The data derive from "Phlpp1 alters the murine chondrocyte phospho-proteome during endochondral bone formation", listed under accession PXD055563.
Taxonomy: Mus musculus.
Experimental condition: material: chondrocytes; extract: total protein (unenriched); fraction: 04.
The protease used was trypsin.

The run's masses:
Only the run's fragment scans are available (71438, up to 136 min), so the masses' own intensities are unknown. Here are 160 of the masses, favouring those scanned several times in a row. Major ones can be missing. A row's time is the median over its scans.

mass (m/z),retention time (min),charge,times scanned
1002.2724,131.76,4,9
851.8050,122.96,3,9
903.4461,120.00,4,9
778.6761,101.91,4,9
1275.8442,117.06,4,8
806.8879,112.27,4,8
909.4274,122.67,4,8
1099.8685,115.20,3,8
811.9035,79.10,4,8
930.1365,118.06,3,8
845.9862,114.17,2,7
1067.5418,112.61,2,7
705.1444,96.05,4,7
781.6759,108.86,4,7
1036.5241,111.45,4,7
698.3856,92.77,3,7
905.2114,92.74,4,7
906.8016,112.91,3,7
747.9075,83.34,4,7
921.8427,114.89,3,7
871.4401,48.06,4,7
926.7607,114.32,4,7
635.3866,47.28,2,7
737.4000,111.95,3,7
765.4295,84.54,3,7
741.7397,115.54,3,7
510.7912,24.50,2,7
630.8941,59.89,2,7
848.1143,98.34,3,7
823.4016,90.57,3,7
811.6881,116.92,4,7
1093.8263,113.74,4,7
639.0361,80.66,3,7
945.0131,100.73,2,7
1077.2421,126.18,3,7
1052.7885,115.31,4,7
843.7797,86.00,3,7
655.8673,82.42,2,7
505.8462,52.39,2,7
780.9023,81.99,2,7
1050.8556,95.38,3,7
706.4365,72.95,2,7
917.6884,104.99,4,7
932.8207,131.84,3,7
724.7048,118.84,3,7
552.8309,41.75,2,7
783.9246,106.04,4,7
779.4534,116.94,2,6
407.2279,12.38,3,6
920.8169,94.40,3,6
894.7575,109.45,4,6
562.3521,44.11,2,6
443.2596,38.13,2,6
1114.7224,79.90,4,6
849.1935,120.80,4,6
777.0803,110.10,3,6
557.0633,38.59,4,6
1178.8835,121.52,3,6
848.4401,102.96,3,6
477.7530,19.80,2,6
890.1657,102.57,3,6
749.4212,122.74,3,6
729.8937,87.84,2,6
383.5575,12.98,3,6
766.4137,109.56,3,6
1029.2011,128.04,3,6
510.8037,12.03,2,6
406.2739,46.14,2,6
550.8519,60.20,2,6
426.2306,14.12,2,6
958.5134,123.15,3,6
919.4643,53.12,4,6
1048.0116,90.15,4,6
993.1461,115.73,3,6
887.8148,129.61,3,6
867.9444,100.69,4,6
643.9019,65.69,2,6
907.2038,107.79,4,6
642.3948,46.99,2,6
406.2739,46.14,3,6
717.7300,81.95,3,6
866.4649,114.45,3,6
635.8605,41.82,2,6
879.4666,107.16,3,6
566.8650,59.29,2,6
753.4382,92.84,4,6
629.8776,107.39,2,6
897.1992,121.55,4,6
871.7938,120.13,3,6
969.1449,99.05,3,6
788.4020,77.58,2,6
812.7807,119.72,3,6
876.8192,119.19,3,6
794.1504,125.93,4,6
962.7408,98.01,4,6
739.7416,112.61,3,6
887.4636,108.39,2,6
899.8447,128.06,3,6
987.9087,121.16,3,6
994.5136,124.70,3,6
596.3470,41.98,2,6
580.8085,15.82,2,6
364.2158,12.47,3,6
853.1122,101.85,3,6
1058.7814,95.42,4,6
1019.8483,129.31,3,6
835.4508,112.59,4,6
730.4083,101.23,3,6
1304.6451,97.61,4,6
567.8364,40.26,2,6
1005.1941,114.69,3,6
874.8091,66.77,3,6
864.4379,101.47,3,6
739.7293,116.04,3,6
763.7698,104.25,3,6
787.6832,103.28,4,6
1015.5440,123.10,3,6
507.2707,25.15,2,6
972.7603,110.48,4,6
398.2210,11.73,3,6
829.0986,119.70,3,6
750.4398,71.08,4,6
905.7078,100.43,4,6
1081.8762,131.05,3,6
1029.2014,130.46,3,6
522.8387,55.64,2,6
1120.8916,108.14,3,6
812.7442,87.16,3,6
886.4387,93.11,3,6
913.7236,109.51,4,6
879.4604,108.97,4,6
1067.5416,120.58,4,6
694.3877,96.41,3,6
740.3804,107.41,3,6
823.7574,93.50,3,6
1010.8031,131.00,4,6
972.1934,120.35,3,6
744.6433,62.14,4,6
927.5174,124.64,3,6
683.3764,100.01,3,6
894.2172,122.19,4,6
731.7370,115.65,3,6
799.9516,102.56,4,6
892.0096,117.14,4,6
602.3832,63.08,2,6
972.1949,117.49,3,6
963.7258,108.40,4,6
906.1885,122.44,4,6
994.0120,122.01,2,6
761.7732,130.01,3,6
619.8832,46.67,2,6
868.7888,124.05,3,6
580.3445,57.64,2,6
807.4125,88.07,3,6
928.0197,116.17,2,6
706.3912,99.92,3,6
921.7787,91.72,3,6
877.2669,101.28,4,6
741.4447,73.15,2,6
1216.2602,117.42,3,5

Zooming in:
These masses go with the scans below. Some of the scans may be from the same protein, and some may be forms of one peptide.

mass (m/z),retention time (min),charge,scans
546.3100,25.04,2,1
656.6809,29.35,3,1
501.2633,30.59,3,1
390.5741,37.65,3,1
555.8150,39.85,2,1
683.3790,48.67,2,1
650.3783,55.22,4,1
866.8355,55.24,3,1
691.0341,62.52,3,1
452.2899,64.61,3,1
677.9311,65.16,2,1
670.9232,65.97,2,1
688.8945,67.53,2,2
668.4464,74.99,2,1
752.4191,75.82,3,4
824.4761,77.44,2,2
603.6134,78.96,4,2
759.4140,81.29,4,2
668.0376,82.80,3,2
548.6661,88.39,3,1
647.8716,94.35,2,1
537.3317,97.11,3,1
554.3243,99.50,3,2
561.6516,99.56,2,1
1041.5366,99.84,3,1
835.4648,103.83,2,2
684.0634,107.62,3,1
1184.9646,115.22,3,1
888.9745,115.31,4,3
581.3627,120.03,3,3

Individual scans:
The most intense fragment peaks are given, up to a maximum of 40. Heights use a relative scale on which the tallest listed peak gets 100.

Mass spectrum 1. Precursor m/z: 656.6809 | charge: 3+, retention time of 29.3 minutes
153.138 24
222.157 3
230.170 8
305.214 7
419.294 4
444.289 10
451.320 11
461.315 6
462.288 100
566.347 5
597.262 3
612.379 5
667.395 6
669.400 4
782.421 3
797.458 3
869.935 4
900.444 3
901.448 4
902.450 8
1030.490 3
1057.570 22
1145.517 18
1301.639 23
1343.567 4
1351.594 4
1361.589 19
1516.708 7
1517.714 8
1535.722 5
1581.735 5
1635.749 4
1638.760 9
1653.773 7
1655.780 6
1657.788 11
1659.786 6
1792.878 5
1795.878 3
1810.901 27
Best match: [+304.2071]-RPAGQQDEDTDK[+304.2071], 99%
Source protein: V-type proton ATPase subunit a (Tcirg1, Q91W06)
Ions assigned: 305.214 is intact tag, 451.320 is y1, 461.315 is b1, 566.347 is y2, 597.262 is int PAGQQD, 612.379 is b3-NH3, 667.395 is y3, 669.400 is b4-NH3, 782.421 is y4, 797.458 is b5-NH3, 1057.570 is b7, 1301.639 is b9, 1517.714 is b11

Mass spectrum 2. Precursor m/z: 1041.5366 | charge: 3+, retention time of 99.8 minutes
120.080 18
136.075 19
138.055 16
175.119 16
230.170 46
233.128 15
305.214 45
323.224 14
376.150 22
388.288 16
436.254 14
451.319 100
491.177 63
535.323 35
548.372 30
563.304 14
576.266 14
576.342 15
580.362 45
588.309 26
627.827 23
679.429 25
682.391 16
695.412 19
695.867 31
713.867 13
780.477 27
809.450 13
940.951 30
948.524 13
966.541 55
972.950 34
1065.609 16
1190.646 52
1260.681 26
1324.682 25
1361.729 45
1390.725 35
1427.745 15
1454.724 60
Best match: [+304.2071]-RDFM[+15.9949]AALEAEPYDDIVGETVEK[+304.2071], 99%
Source protein: Microtubule-associated protein 4 (Map4, P27546)
Ions assigned: 120.080 is immonium F, 136.075 is immonium Y, 305.214 is intact tag, 376.150 is int PYD, 451.319 is y1, 491.177 is int PYDD, 563.304 is b7++, 576.342 is b2, 580.362 is y2, 627.827 is b8++, 679.429 is y3, 695.412 is a3, 695.867 is y10-H2O++, 780.477 is y4, 948.524 is y6-H2O, 966.541 is y6, 972.950 is b14++, 1065.609 is y7, 1190.646 is b8-CH4SO, 1390.725 is y10-H2O, 1454.724 is b10

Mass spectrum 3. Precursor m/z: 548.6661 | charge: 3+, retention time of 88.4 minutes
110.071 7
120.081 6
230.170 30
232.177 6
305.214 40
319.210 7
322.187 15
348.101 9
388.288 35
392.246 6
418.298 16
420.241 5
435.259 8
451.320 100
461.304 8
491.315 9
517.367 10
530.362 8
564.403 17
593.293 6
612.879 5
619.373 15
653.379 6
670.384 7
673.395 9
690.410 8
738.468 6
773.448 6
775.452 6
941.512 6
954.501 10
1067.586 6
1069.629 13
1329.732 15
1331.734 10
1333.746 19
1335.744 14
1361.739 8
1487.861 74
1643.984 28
Best match: [+304.2071]-LEEVAFSIK[+304.2071], 45%
Ions assigned: 120.081 is immonium F, 305.214 is intact tag, 418.298 is b1, 451.320 is y1, 564.403 is y2, 775.452 is b4, 1643.984 is p

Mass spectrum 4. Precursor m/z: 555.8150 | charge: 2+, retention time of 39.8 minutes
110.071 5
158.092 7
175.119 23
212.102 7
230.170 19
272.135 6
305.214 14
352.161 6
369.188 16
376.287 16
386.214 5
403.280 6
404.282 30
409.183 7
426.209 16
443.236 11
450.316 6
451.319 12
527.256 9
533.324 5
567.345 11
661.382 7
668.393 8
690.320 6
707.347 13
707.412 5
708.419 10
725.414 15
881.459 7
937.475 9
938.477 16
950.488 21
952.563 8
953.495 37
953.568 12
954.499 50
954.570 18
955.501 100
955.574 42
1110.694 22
Best match: [+304.2071]-VYTGPNR, 99%
Source protein: Receptor-interacting serine/threonine-protein kinase 1 (Ripk1, Q60855)
Ions assigned: 158.092 is y1-NH3, 175.119 is y1, 272.135 is y2-NH3, 305.214 is intact tag, 369.188 is y3-NH3, 376.287 is a1, 386.214 is y3, 404.282 is b1, 426.209 is y4-NH3, 443.236 is y4, 527.256 is y5-NH3, 567.345 is b2, 668.393 is b3, 690.320 is y6-NH3, 707.347 is y6, 725.414 is b4

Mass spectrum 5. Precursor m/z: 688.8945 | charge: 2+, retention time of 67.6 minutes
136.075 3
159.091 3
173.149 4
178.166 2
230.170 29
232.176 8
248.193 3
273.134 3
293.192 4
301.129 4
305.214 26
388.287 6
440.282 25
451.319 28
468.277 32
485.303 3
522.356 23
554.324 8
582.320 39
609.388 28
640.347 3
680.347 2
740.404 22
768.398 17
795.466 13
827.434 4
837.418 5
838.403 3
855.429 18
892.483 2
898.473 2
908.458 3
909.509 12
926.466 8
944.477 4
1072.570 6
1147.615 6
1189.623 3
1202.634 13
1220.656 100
Best match: not identified

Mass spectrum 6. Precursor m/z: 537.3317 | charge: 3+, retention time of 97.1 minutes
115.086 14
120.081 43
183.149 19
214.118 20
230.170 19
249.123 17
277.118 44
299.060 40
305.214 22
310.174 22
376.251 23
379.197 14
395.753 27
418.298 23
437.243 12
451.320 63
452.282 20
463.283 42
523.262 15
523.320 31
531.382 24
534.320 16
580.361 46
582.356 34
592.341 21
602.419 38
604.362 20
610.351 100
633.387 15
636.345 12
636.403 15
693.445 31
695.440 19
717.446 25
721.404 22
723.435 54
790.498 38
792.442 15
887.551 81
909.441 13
Best match: [+304.2071]-ASFIPPLEK[+304.2071], 99%
Source protein: Pigment epithelium-derived factor (SERPINF1, Q95121, Bos taurus), a common contaminant
Ions assigned: 120.081 is immonium F, 305.214 is intact tag, 376.251 is b1, 395.753 is y4++, 451.320 is y1, 463.283 is b2, 580.361 is y2, 582.356 is a3, 592.341 is b3-H2O, 610.351 is b3, 693.445 is y3, 695.440 is a4, 723.435 is b4, 790.498 is y4, 887.551 is y5

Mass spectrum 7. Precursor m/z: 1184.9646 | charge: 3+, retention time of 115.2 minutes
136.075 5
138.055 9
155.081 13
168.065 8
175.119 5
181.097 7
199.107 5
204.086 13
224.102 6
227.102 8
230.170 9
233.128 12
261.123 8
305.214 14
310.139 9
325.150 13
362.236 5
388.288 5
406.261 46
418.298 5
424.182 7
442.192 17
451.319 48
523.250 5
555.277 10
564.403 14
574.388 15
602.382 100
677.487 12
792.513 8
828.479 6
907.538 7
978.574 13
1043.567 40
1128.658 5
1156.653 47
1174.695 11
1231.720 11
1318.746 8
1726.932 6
Best match: [+304.2071]-TPVPETNIPGSTPTMPYFSGPVADDLIK[+304.2071], 99%
Source protein: Receptor-interacting serine/threonine-protein kinase 1 (Ripk1, Q60855)
Ions assigned: 136.075 is immonium Y, 155.081 is int PG, 181.097 is int TP-H2O, 199.107 is int TP, 227.102 is int PE, 233.128 is int PY-CO, 261.123 is int PY, 305.214 is intact tag, 406.261 is b1, 442.192 is int PETN, 451.319 is y1, 555.277 is int PETNI, 564.403 is y2, 574.388 is a3, 602.382 is b3, 677.487 is y3, 792.513 is y4, 828.479 is b5, 907.538 is y5, 978.574 is y6, 1043.567 is b7, 1128.658 is a8, 1156.653 is b8, 1174.695 is y8, 1231.720 is y9, 1318.746 is y10

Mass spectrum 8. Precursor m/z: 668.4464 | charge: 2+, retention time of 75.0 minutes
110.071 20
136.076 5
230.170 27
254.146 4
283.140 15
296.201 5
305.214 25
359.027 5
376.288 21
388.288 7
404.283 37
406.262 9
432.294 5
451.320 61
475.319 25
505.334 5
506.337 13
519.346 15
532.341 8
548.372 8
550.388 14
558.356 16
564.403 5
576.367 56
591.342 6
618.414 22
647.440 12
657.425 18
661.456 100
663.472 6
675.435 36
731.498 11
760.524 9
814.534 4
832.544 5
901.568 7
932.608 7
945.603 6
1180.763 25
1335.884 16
Best match: [+304.2071]-VATVPIK[+304.2071], 99%
Source protein: Microtubule-associated protein 4 (Map4, P27546)
Ions assigned: 305.214 is intact tag, 376.288 is a1, 404.283 is b1, 451.320 is y1, 475.319 is b2, 548.372 is a3, 558.356 is b3-H2O, 564.403 is y2, 576.367 is b3, 647.440 is a4, 657.425 is b4-H2O, 661.456 is y3, 675.435 is b4, 760.524 is y4, 932.608 is y6, 1335.884 is p
Probable co-eluting peptide: [+304.2071]-TIVITSHPGQIVK[+304.2071] (3+, m/z 667.75): 519.346 is b2, 550.388 is y2, 618.414 is b3, 663.472 is y3, 731.498 is b4, 832.544 is b5, 945.603 is y6

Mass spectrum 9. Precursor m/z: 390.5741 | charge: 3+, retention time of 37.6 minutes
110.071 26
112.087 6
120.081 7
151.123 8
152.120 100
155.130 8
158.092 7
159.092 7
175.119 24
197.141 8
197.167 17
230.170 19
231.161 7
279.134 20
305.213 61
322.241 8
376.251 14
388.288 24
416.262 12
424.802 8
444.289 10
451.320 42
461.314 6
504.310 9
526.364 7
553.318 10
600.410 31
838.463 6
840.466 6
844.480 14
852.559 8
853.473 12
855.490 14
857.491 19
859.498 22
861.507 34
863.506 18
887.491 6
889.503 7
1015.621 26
Best match: [+304.2071]-AQLHQLR, 90%
Source protein: V-type proton ATPase subunit a (Tcirg1, Q91W06)
Ions assigned: 110.071 is immonium H, 112.087 is immonium R-NH3, 158.092 is y1-NH3, 175.119 is y1, 305.213 is intact tag, 376.251 is b1, 416.262 is y3, 504.310 is b2, 553.318 is y4

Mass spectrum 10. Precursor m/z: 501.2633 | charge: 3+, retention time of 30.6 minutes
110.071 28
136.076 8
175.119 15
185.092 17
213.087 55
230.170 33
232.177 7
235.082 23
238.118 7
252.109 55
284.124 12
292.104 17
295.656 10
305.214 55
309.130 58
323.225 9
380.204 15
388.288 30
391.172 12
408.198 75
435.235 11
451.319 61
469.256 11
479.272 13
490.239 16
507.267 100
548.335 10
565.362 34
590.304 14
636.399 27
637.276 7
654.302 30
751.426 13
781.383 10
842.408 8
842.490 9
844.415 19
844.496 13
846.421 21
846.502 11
Best match: NHGVVM[+15.9949]PDANK[+304.2071], 99%
Source protein: Methylmalonate-semialdehyde/malonate-semialdehyde dehydrogenase [acylating], mitochondrial (Aldh6a1, Q9EQ20)
Ions assigned: 110.071 is immonium H, 185.092 is int PD-CO, 213.087 is int PD, 235.082 is b2-NH3, 252.109 is b2, 284.124 is int PDA, 292.104 is b3-NH3, 305.214 is intact tag, 309.130 is b3, 380.204 is a4, 391.172 is b4-NH3, 408.198 is b4, 451.319 is y1, 479.272 is a5, 490.239 is b5-NH3, 507.267 is b5, 548.335 is y2-NH3, 565.362 is y2, 590.304 is b6-CH4SO, 636.399 is y3, 637.276 is b6-NH3, 654.302 is b6, 751.426 is y4

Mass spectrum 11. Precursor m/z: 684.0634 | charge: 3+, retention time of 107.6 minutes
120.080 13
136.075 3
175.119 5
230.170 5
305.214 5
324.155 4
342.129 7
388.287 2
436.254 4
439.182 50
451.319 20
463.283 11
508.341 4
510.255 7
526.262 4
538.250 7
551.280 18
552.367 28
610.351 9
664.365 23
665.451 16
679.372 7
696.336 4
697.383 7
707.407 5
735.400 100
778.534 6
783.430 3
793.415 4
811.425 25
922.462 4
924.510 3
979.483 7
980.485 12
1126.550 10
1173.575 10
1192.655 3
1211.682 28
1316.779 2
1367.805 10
Best match: [+304.2071]-MDLAPPEDVLLTK[+304.2071], 99%
Source protein: Microtubule-associated protein 4 (Map4, P27546)
Ions assigned: 305.214 is intact tag, 324.155 is int PPE, 342.129 is int PED, 436.254 is b1, 439.182 is int PPED, 451.319 is y1, 538.250 is int PPEDV, 551.280 is b2, 552.367 is y2, 664.365 is b3, 665.451 is y3, 707.407 is a4, 735.400 is b4, 778.534 is y4, 1173.575 is b8

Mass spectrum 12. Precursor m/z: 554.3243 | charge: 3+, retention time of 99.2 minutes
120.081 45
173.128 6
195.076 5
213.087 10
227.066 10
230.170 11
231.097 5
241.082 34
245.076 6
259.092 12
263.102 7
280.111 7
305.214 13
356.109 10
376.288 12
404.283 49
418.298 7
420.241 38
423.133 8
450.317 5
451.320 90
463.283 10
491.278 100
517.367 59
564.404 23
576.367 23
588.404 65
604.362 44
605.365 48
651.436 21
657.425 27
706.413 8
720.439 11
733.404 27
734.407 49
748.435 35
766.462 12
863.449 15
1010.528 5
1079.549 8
Best match: [+304.2071]-VIAC[+57.0215]FDSLK[+304.2071], 99%
Source protein: Muscleblind-like protein 1 (Mbnl1, Q9JKP5) (or a close relative)
Ions assigned: 120.081 is immonium F, 263.102 is int FD, 305.214 is intact tag, 376.288 is a1, 404.283 is b1, 423.133 is int C[+57.0215]FD, 451.320 is y1, 517.367 is b2, 564.404 is y2, 588.404 is b3, 651.436 is y3, 720.439 is a4, 748.435 is b4, 766.462 is y4, 1010.528 is b6, 1079.549 is b7-H2O

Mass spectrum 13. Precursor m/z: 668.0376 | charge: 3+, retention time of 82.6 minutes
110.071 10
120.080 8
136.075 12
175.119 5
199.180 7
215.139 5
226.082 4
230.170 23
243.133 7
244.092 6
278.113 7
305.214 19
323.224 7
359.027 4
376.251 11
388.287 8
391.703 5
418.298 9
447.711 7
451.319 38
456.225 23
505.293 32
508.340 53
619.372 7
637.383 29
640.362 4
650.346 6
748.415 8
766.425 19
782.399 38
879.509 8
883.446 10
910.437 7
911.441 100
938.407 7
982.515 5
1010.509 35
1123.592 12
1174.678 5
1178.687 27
Best match: [+304.2071]-AEYNEVLLEEGK[+304.2071], 99%
Source protein: Receptor-interacting serine/threonine-protein kinase 1 (Ripk1, Q60855)
Ions assigned: 136.075 is immonium Y, 215.139 is int LE-CO, 226.082 is int NE-H2O, 243.133 is int LE, 244.092 is int NE, 278.113 is int YN, 305.214 is intact tag, 376.251 is b1, 451.319 is y1, 505.293 is b2, 508.340 is y2, 619.372 is y3-H2O, 637.383 is y3, 640.362 is a3, 650.346 is b3-H2O, 748.415 is y4-H2O, 766.425 is y4, 782.399 is b4, 879.509 is y5, 883.446 is a5, 911.441 is b5, 982.515 is a6, 1010.509 is b6, 1123.592 is b7

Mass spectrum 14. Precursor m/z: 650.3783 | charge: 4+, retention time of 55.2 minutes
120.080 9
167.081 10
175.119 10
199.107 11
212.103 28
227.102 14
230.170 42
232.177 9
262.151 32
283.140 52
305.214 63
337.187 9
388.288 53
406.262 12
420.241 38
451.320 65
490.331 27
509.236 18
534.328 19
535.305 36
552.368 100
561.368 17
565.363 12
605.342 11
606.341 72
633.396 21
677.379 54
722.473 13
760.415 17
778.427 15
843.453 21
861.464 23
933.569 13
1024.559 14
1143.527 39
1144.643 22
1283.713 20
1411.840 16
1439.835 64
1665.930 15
Best match: [+304.2071]-TEAATTAGK[+304.2071]PEPNAVTK[+304.2071], 99%
Source protein: Microtubule-associated protein 4 (Map4, P27546)
Ions assigned: 199.107 is int PE-CO, 212.103 is int PN, 227.102 is int PE, 283.140 is int PNA, 305.214 is intact tag, 406.262 is b1, 451.320 is y1, 490.331 is int GK[+304.2071], 509.236 is int PEPNA, 535.305 is b2, 552.368 is y2, 561.368 is int AGK[+304.2071], 606.341 is b3, 677.379 is b4, 722.473 is y4, 760.415 is b5-H2O, 778.427 is b5, 861.464 is b6-H2O, 933.569 is y6, 1411.840 is a9, 1439.835 is b9, 1665.930 is b11

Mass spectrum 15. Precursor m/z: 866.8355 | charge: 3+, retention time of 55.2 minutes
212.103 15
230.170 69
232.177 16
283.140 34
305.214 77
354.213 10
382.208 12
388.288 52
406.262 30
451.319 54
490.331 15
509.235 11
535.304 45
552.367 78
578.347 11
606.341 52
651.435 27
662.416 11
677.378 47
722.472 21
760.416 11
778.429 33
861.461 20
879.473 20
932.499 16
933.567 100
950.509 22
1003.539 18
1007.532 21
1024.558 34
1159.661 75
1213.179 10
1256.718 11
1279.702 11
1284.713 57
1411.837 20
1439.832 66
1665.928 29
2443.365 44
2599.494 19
The same neutral mass as scan 14, at another charge and at about the same time. The peaks in common include that scan's b4, b5, b9, b11, y1, y2, y4 and y6.
Best match: [+304.2071]-TEAATTAGK[+304.2071]PEPNAVTK[+304.2071], 99%
Source protein: Microtubule-associated protein 4 (Map4, P27546)
Ions assigned: 212.103 is int PN, 283.140 is int PNA, 305.214 is intact tag, 382.208 is int PNAV, 406.262 is b1, 451.319 is y1, 490.331 is int GK[+304.2071], 509.235 is int PEPNA, 535.304 is b2, 552.367 is y2, 578.347 is a3, 606.341 is b3, 651.435 is y3, 662.416 is int TAGK[+304.2071], 677.378 is b4, 722.472 is y4, 760.416 is b5-H2O, 778.429 is b5, 861.461 is b6-H2O, 879.473 is b6, 932.499 is b7-H2O, 933.567 is y6, 950.509 is b7, 1007.532 is b8, 1159.661 is y8, 1411.837 is a9, 1439.832 is b9, 1665.928 is b11

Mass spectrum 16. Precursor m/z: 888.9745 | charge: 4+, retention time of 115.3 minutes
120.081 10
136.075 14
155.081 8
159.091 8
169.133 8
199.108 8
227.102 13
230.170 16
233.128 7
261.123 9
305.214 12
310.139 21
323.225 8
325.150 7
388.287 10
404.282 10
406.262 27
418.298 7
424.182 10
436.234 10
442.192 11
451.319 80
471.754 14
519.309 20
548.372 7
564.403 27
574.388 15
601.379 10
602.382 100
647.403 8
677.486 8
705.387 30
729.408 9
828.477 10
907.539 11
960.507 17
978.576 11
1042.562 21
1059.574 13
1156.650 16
Same neutral mass as scan 7, in a different charge state and at about the same time. Recurring here: scan 7's b3, b5, b8, y1, y2, y3, y5 and y6.
Best match: [+304.2071]-TPVPETNIPGSTPTMPYFSGPVADDLIK[+304.2071], 90%
Source protein: Receptor-interacting serine/threonine-protein kinase 1 (Ripk1, Q60855)
Ions assigned: 120.081 is immonium F, 136.075 is immonium Y, 155.081 is int PG, 199.108 is int TP, 227.102 is int PE, 233.128 is int PY-CO, 261.123 is int PY, 305.214 is intact tag, 406.262 is b1, 442.192 is int PETN, 451.319 is y1, 564.403 is y2, 574.388 is a3, 602.382 is b3, 677.486 is y3, 828.477 is b5, 907.539 is y5, 978.576 is y6, 1156.650 is b8

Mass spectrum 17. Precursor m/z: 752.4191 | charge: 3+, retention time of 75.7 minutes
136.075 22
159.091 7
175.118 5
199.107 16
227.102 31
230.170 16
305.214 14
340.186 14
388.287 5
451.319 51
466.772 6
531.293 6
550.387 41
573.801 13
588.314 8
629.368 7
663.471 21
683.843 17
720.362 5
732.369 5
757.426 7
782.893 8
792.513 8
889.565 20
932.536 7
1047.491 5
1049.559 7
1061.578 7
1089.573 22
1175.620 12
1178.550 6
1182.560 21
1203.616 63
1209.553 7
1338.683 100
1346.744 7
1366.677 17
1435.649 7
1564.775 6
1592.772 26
Best match: [+304.2071]-RGQAGWEGGYPEIVK[+304.2071], 99%
Source protein: RNA cytosine C(5)-methyltransferase NSUN2 (Nsun2, Q1HFZ0)
Ions assigned: 136.075 is immonium Y, 159.091 is immonium W, 199.107 is int PE-CO, 227.102 is int PE, 305.214 is intact tag, 340.186 is int PEI, 451.319 is y1, 550.387 is y2, 573.801 is b8++, 629.368 is b3-NH3, 663.471 is y3, 683.843 is b10++, 732.369 is b11++, 757.426 is b5-NH3, 792.513 is y4, 889.565 is y5, 1061.578 is a7, 1089.573 is b7, 1175.620 is a9, 1203.616 is b9, 1338.683 is a10, 1366.677 is b10, 1564.775 is a12, 1592.772 is b12

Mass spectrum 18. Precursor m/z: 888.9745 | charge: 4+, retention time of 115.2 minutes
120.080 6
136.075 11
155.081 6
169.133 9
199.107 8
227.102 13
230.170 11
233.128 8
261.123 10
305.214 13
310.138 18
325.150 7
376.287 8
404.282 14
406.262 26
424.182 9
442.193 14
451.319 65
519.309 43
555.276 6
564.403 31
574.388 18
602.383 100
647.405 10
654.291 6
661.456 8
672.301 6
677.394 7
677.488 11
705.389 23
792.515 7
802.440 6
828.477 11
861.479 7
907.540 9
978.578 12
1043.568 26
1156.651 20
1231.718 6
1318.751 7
The same precursor as scan 16 and at about the same time. Recurring here: scan 16's b3, b5, b8, y1, y2, y3, y5 and y6.
Best match: [+304.2071]-TPVPETNIPGSTPTMPYFSGPVADDLIK[+304.2071], 90%
Source protein: Receptor-interacting serine/threonine-protein kinase 1 (Ripk1, Q60855)
Ions assigned: 120.080 is immonium F, 136.075 is immonium Y, 155.081 is int PG, 199.107 is int TP, 227.102 is int PE, 233.128 is int PY-CO, 261.123 is int PY, 305.214 is intact tag, 406.262 is b1, 442.193 is int PETN, 451.319 is y1, 555.276 is int PETNI, 564.403 is y2, 574.388 is a3, 602.383 is b3, 677.488 is y3, 792.515 is y4, 828.477 is b5, 907.540 is y5, 978.578 is y6, 1043.568 is b7, 1156.651 is b8, 1231.718 is y9, 1318.751 is y10

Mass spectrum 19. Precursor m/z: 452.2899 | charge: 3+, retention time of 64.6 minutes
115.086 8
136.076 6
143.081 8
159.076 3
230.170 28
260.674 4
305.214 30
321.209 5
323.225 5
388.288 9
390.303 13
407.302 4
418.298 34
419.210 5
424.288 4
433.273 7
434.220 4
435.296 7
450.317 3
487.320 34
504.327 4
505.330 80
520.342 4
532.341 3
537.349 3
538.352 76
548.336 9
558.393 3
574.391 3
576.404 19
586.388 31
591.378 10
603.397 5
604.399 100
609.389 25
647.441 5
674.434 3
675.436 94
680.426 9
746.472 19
Best match: [+304.2071]-ISVAAASK[+304.2071], 99%
Source protein: Proteasome subunit beta type-5 (Psmb5, O55234)
Ions assigned: 115.086 is int AA-CO, 143.081 is int AA, 159.076 is int AS, 260.674 is y2-H2O++, 305.214 is intact tag, 390.303 is a1, 418.298 is b1, 487.320 is b2-H2O, 505.330 is b2, 520.342 is y2-H2O, 538.352 is y2, 576.404 is a3, 586.388 is b3-H2O, 591.378 is y3-H2O, 604.399 is b3, 609.389 is y3, 647.441 is a4, 675.436 is b4, 680.426 is y4, 746.472 is b5

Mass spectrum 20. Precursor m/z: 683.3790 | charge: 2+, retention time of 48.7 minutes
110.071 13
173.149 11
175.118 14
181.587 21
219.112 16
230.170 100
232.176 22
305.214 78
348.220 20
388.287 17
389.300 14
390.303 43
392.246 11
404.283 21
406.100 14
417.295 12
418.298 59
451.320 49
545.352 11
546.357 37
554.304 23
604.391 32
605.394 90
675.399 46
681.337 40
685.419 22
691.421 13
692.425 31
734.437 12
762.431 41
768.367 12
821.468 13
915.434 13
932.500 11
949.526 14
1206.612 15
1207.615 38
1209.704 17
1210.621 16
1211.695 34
Best match: [+304.2071]-SSSDSFK[+304.2071], 90%
Source protein: THO complex subunit 2 (Thoc2, B1AZI6)
Ions assigned: 305.214 is intact tag, 392.246 is b1, 451.320 is y1, 681.337 is b4, 685.419 is y3, 768.367 is b5, 915.434 is b6
Probable co-eluting peptide: [+304.2071]-IQESPGK[+304.2071] (2+, m/z 683.91): 546.357 is b2, 605.394 is y3, 675.399 is b3, 692.425 is y4, 762.431 is b4, 821.468 is y5, 949.526 is y6

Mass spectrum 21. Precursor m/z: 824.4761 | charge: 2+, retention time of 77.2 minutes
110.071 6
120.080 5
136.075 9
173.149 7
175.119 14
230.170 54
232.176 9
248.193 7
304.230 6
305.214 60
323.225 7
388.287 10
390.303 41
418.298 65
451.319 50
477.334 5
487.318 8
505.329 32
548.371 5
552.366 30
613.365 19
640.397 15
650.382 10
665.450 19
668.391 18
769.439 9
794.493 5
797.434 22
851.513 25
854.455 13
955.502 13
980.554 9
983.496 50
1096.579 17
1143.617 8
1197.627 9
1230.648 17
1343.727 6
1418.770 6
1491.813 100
Best match: [+304.2071]-LSYEGELTK[+304.2071], 99%
Source protein: Pigment epithelium-derived factor (SERPINF1, Q95121, Bos taurus), a common contaminant
Ions assigned: 136.075 is immonium Y, 305.214 is intact tag, 390.303 is a1, 418.298 is b1, 451.319 is y1, 477.334 is a2, 487.318 is b2-H2O, 505.329 is b2, 552.366 is y2, 640.397 is a3, 650.382 is b3-H2O, 665.450 is y3, 668.391 is b3, 769.439 is a4, 794.493 is y4, 797.434 is b4, 851.513 is y5, 854.455 is b5, 955.502 is a6, 980.554 is y6, 983.496 is b6, 1096.579 is b7, 1143.617 is y7, 1197.627 is b8, 1230.648 is y8

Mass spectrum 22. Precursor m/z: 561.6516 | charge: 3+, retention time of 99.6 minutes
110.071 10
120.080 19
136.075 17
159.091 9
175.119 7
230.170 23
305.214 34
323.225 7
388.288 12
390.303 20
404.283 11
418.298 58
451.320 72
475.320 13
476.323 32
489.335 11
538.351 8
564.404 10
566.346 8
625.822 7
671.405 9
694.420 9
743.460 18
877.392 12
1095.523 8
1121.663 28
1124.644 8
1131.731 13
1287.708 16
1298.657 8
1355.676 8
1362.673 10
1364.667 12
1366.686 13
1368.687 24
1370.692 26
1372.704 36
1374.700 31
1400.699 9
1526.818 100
Compared with scan 12, this peptide measures about 21.98 Da heavier. Recurring here: that scan's b1, y1 and y2.
Best match: [+304.2071]-VIAC[+57.0215]FDSLK[+304.2071] with a sodium ion in place of a proton (+21.982 Da) (unlocalised), 75%
Source protein: Muscleblind-like protein 1 (Mbnl1, Q9JKP5) (or a close relative), if the peptide is right
Ions assigned: 120.080 is immonium F, 305.214 is intact tag, 404.283 is b1, 451.320 is y1, 564.404 is y2, 1095.523 is y6

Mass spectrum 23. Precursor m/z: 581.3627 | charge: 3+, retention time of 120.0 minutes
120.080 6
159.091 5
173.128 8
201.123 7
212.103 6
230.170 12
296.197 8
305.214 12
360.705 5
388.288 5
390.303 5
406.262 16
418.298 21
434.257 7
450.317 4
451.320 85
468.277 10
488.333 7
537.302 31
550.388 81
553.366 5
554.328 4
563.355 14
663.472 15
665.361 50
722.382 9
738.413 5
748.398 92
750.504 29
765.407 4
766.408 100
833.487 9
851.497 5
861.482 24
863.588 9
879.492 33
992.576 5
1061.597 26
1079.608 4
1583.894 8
Best match: [+304.2071]-TMQTLLSLVK[+304.2071], 99%
Source protein: Hypoxanthine-guanine phosphoribosyltransferase (Hprt1, P00493)
Ions assigned: 173.128 is int LS-CO, 201.123 is int LS, 305.214 is intact tag, 406.262 is b1, 451.320 is y1, 537.302 is b2, 550.388 is y2, 663.472 is y3, 665.361 is b3, 738.413 is a4, 748.398 is b4-H2O, 750.504 is y4, 766.408 is b4, 851.497 is a5, 861.482 is b5-H2O, 863.588 is y5, 879.492 is b5, 992.576 is b6, 1061.597 is b7-H2O, 1079.608 is b7

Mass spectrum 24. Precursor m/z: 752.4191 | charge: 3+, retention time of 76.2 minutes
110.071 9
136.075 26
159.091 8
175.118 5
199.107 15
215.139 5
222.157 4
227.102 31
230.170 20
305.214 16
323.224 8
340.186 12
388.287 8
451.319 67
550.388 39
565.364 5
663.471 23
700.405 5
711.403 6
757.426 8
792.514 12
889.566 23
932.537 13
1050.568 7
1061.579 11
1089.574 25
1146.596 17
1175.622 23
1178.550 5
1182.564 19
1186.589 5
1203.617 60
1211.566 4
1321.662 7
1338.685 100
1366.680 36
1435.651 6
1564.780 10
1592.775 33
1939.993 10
Same precursor as scan 17 and at about the same time. The peaks in common include scan 17's b9, b10, b12, y1, y2, y3, y4 and y5.
Best match: [+304.2071]-RGQAGWEGGYPEIVK[+304.2071], 99%
Source protein: RNA cytosine C(5)-methyltransferase NSUN2 (Nsun2, Q1HFZ0)
Ions assigned: 136.075 is immonium Y, 159.091 is immonium W, 199.107 is int PE-CO, 227.102 is int PE, 305.214 is intact tag, 340.186 is int PEI, 451.319 is y1, 550.388 is y2, 663.471 is y3, 700.405 is b4-NH3, 757.426 is b5-NH3, 792.514 is y4, 889.566 is y5, 1061.579 is a7, 1089.574 is b7, 1146.596 is b8, 1175.622 is a9, 1186.589 is b9-NH3, 1203.617 is b9, 1338.685 is a10, 1366.680 is b10, 1564.780 is a12, 1592.775 is b12

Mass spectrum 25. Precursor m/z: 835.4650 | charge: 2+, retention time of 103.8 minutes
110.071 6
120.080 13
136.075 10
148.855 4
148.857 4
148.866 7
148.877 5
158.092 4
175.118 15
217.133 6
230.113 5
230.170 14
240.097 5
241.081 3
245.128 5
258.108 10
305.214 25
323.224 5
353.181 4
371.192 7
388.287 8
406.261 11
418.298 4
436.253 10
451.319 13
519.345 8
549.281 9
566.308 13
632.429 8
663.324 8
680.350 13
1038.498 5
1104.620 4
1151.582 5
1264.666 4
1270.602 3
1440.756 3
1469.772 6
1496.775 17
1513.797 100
Best match: [+304.2071]-TLLTQENPFFR, 99%
Source protein: RNA cytosine C(5)-methyltransferase NSUN2 (Nsun2, Q1HFZ0)
Ions assigned: 120.080 is immonium F, 158.092 is y1-NH3, 175.118 is y1, 305.214 is intact tag, 406.261 is b1, 519.345 is b2, 549.281 is y4-NH3, 566.308 is y4, 632.429 is b3, 663.324 is y5-NH3, 680.350 is y5, 1038.498 is y8, 1104.620 is b7, 1151.582 is y9, 1264.666 is y10

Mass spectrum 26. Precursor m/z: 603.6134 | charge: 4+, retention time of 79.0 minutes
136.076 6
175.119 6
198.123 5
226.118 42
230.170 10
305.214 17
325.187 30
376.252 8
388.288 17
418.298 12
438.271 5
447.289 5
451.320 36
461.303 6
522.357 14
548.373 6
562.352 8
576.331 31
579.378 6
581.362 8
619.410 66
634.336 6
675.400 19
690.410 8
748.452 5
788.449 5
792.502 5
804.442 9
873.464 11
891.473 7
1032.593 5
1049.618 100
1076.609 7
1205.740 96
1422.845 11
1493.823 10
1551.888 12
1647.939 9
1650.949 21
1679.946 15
Best match: [+304.2071]-AAEVESVK[+304.2071]EQLPAK[+304.2071], 99%
Source protein: Microtubule-associated protein 4 (Map4, P27546)
Ions assigned: 305.214 is intact tag, 376.252 is b1, 447.289 is b2, 451.320 is y1, 522.357 is y2, 576.331 is b3, 619.410 is y3, 675.400 is b4, 690.410 is int K[+304.2071]EQ, 748.452 is int ESVK[+304.2071], 804.442 is b5, 873.464 is b6-H2O, 891.473 is b6, 1422.845 is b8, 1551.888 is b9, 1679.946 is b10

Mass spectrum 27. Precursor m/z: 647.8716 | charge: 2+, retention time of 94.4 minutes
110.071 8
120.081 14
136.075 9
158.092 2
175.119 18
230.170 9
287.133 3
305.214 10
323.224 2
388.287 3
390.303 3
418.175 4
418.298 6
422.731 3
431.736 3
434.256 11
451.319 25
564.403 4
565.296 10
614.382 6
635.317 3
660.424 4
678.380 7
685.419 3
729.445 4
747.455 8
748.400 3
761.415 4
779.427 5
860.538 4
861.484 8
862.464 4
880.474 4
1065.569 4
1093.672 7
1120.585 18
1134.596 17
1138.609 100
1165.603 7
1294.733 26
Best match: [+304.2071]-EIISLMER, 99%
Source protein: Receptor-interacting serine/threonine-protein kinase 1 (Ripk1, Q60855)
Ions assigned: 158.092 is y1-NH3, 175.119 is y1, 287.133 is y2-NH3, 305.214 is intact tag, 418.175 is y3-NH3, 422.731 is y7-NH3++, 434.256 is b1, 635.317 is y5, 660.424 is b3, 729.445 is b4-H2O, 747.455 is b4, 748.400 is y6, 860.538 is b5, 861.484 is y7, 1294.733 is p

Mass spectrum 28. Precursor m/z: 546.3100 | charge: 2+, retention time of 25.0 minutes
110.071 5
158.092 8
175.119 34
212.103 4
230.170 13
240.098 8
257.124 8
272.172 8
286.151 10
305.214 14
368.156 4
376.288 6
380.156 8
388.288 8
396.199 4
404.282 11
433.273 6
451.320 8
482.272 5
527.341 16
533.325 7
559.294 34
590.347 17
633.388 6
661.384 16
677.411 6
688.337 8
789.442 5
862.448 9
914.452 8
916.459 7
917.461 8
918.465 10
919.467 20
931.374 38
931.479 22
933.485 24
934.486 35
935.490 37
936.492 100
Best match: [+304.2071]-VEGAQQR, 99%
Source protein: Proton-transporting V-type ATPase complex assembly regulator TMEM9 (Tmem9, Q9CR23)
Ions assigned: 158.092 is y1-NH3, 175.119 is y1, 257.124 is int GAQ, 286.151 is y2-NH3, 305.214 is intact tag, 376.288 is a1, 404.282 is b1, 533.325 is b2, 559.294 is y5, 590.347 is b3, 633.388 is a4, 661.384 is b4, 688.337 is y6, 789.442 is b5

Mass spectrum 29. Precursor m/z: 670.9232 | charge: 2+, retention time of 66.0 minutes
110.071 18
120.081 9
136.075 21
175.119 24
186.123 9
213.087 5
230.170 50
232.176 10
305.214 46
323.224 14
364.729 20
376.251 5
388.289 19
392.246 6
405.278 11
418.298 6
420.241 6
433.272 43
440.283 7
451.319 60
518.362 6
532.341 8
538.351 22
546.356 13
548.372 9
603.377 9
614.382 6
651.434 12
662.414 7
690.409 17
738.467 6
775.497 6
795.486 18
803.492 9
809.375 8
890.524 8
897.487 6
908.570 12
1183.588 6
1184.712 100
Best match: [+304.2071]-QLGSLSK[+304.2071], 99%
Source protein: Actin-binding protein WASF2 (Wasf2, Q8BH43)
Ions assigned: 305.214 is intact tag, 405.278 is a1, 433.272 is b1, 451.319 is y1, 518.362 is a2, 538.351 is y2, 546.356 is b2, 603.377 is b3, 651.434 is y3, 662.414 is p-NH3++, 690.409 is b4, 738.467 is y4, 775.497 is a5, 795.486 is y5, 803.492 is b5, 890.524 is b6, 908.570 is y6

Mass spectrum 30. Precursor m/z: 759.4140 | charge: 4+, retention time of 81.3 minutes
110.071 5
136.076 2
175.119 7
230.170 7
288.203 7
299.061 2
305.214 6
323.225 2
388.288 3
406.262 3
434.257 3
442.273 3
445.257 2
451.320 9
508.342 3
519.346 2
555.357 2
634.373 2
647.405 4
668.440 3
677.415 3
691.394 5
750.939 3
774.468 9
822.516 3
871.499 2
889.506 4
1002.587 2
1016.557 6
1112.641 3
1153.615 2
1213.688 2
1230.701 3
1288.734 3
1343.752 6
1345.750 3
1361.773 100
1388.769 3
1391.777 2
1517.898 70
Best match: [+304.2071]-ELSGPIDHSYFDK[+304.2071]YPPEK[+304.2071], 90%
Source protein: cGMP-dependent protein kinase 2 (Prkg2, Q61410)
Ions assigned: 110.071 is immonium H, 136.076 is immonium Y, 305.214 is intact tag, 406.262 is a1, 434.257 is b1, 451.320 is y1, 519.346 is a2, 634.373 is b3, 677.415 is y3, 691.394 is b4, 774.468 is y4, 1016.557 is b7, 1153.615 is b8
Probable co-eluting peptide: [+304.2071]-TLQNQLVELR (2+, m/z 759.45): 175.119 is y1, 288.203 is y2, 647.405 is b3, 871.499 is y7, 889.506 is b5, 1002.587 is b6, 1112.641 is y9, 1230.701 is b8

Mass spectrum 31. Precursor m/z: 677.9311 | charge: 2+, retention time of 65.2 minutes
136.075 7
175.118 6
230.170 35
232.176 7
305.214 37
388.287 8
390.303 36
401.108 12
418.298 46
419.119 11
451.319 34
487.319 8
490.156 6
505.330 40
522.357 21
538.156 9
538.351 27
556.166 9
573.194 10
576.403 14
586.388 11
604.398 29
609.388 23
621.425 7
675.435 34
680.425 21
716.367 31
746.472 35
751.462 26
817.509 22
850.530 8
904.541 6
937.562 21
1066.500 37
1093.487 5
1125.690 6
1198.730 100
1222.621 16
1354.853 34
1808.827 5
Same neutral mass as scan 19, in a different charge state. Recurring here: that scan's b1, b2, b3, b4, b5, y2, y3 and y4.
Best match: [+304.2071]-ISVAAASK[+304.2071], 99%
Source protein: Proteasome subunit beta type-5 (Psmb5, O55234)
Ions assigned: 305.214 is intact tag, 390.303 is a1, 418.298 is b1, 451.319 is y1, 487.319 is b2-H2O, 505.330 is b2, 538.351 is y2, 576.403 is a3, 586.388 is b3-H2O, 604.398 is b3, 609.388 is y3, 675.435 is b4, 680.425 is y4, 746.472 is b5, 751.462 is y5, 817.509 is b6, 850.530 is y6, 904.541 is b7, 937.562 is y7, 1354.853 is p

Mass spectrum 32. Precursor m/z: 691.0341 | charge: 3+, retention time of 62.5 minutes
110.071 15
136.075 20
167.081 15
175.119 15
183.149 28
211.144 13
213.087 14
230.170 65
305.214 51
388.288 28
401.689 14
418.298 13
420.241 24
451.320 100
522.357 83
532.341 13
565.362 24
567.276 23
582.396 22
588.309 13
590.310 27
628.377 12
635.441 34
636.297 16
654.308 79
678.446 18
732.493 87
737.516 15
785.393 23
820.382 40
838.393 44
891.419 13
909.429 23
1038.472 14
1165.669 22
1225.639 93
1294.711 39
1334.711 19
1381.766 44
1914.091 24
Best match: [+304.2071]-DM[+15.9949]SPSAETEAPLAK[+304.2071], 99%
Source protein: Microtubule-associated protein 4 (Map4, P27546)
Ions assigned: 183.149 is int PL-CO, 211.144 is int PL, 305.214 is intact tag, 420.241 is b1, 451.320 is y1, 522.357 is y2, 567.276 is b2, 590.310 is b3-CH4SO, 635.441 is y3, 636.297 is b3-H2O, 654.308 is b3, 732.493 is y4, 820.382 is b5-H2O, 838.393 is b5, 891.419 is b6-H2O, 909.429 is b6, 1038.472 is b7

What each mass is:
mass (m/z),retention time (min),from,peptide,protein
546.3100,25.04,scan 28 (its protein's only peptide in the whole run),[+304.2071]-VEGAQQR,Tmem9 (rests on one peptide)
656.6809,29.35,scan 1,[+304.2071]-RPAGQQDEDTDK[+304.2071],Tcirg1
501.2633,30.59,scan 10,NHGVVM[+15.9949]PDANK[+304.2071],Aldh6a1
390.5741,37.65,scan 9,[+304.2071]-AQLHQLR,Tcirg1
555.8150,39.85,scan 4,[+304.2071]-VYTGPNR,Ripk1
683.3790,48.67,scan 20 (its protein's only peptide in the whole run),[+304.2071]-SSSDSFK[+304.2071],Thoc2 (rests on one peptide)
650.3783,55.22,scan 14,[+304.2071]-TEAATTAGK[+304.2071]PEPNAVTK[+304.2071],Map4
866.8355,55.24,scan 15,[+304.2071]-TEAATTAGK[+304.2071]PEPNAVTK[+304.2071],Map4
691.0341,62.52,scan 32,[+304.2071]-DM[+15.9949]SPSAETEAPLAK[+304.2071],Map4
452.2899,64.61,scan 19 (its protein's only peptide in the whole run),[+304.2071]-ISVAAASK[+304.2071],Psmb5 (rests on one peptide)
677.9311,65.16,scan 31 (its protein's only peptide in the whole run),[+304.2071]-ISVAAASK[+304.2071],Psmb5 (rests on one peptide)
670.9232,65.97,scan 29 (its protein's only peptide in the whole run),[+304.2071]-QLGSLSK[+304.2071],Wasf2 (rests on one peptide)
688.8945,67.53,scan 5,no label,-
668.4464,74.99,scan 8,[+304.2071]-VATVPIK[+304.2071],Map4
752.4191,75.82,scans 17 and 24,[+304.2071]-RGQAGWEGGYPEIVK[+304.2071],Nsun2
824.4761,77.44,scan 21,[+304.2071]-LSYEGELTK[+304.2071],"SERPINF1 of Bos taurus, a contaminant"
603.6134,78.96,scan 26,[+304.2071]-AAEVESVK[+304.2071]EQLPAK[+304.2071],Map4
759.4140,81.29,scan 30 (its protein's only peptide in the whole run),[+304.2071]-ELSGPIDHSYFDK[+304.2071]YPPEK[+304.2071],Prkg2 (rests on one peptide)
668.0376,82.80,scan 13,[+304.2071]-AEYNEVLLEEGK[+304.2071],Ripk1
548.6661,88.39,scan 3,[+304.2071]-LEEVAFSIK[+304.2071] (only a guess),-
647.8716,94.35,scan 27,[+304.2071]-EIISLMER,Ripk1
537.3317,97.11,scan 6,[+304.2071]-ASFIPPLEK[+304.2071],"SERPINF1 of Bos taurus, a contaminant"
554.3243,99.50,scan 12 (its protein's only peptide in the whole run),[+304.2071]-VIAC[+57.0215]FDSLK[+304.2071],Mbnl1 (or a close relative) (rests on one peptide)
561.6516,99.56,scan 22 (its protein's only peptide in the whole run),"[+304.2071]-VIAC[+57.0215]FDSLK[+304.2071] plus a sodium ion in place of a proton (+21.982 Da), site not determined (uncertain)","Mbnl1 (or a close relative), if the peptide is right (rests on one peptide)"
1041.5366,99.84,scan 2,[+304.2071]-RDFM[+15.9949]AALEAEPYDDIVGETVEK[+304.2071],Map4
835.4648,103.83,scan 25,[+304.2071]-TLLTQENPFFR,Nsun2
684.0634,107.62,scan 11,[+304.2071]-MDLAPPEDVLLTK[+304.2071],Map4
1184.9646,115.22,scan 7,[+304.2071]-TPVPETNIPGSTPTMPYFSGPVADDLIK[+304.2071],Ripk1
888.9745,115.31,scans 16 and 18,[+304.2071]-TPVPETNIPGSTPTMPYFSGPVADDLIK[+304.2071],Ripk1
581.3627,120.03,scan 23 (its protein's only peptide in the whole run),[+304.2071]-TMQTLLSLVK[+304.2071],Hprt1 (rests on one peptide)

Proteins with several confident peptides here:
- Scans 1 and 9: 2 peptides of V-type proton ATPase subunit a (Tcirg1, Q91W06). These scans cover residues 120-126 and 669-680 of its 834 residues.
- Scans 2, 8, 11, 14, 15, 26 and 32: 6 peptides of Microtubule-associated protein 4 (Map4, P27546). These scans cover residues 23-44, 226-239, 357-369, 515-528, 558-564 and 933-949 of its 1125 residues.
- Scans 4, 7, 13, 16, 18 and 27: 4 peptides of Receptor-interacting serine/threonine-protein kinase 1 (Ripk1, Q60855). These scans cover residues 47-65, 260-267 and 492-519 of its 656 residues.
- Scans 6 and 21: 2 peptides of Pigment epithelium-derived factor (SERPINF1, Q95121, Bos taurus), a common contaminant. These scans cover residues 150-158 and 317-325 of its 416 residues.
- Scans 17, 24 and 25: 2 peptides of RNA cytosine C(5)-methyltransferase NSUN2 (Nsun2, Q1HFZ0). These scans cover residues 29-43 and 628-638 of its 757 residues.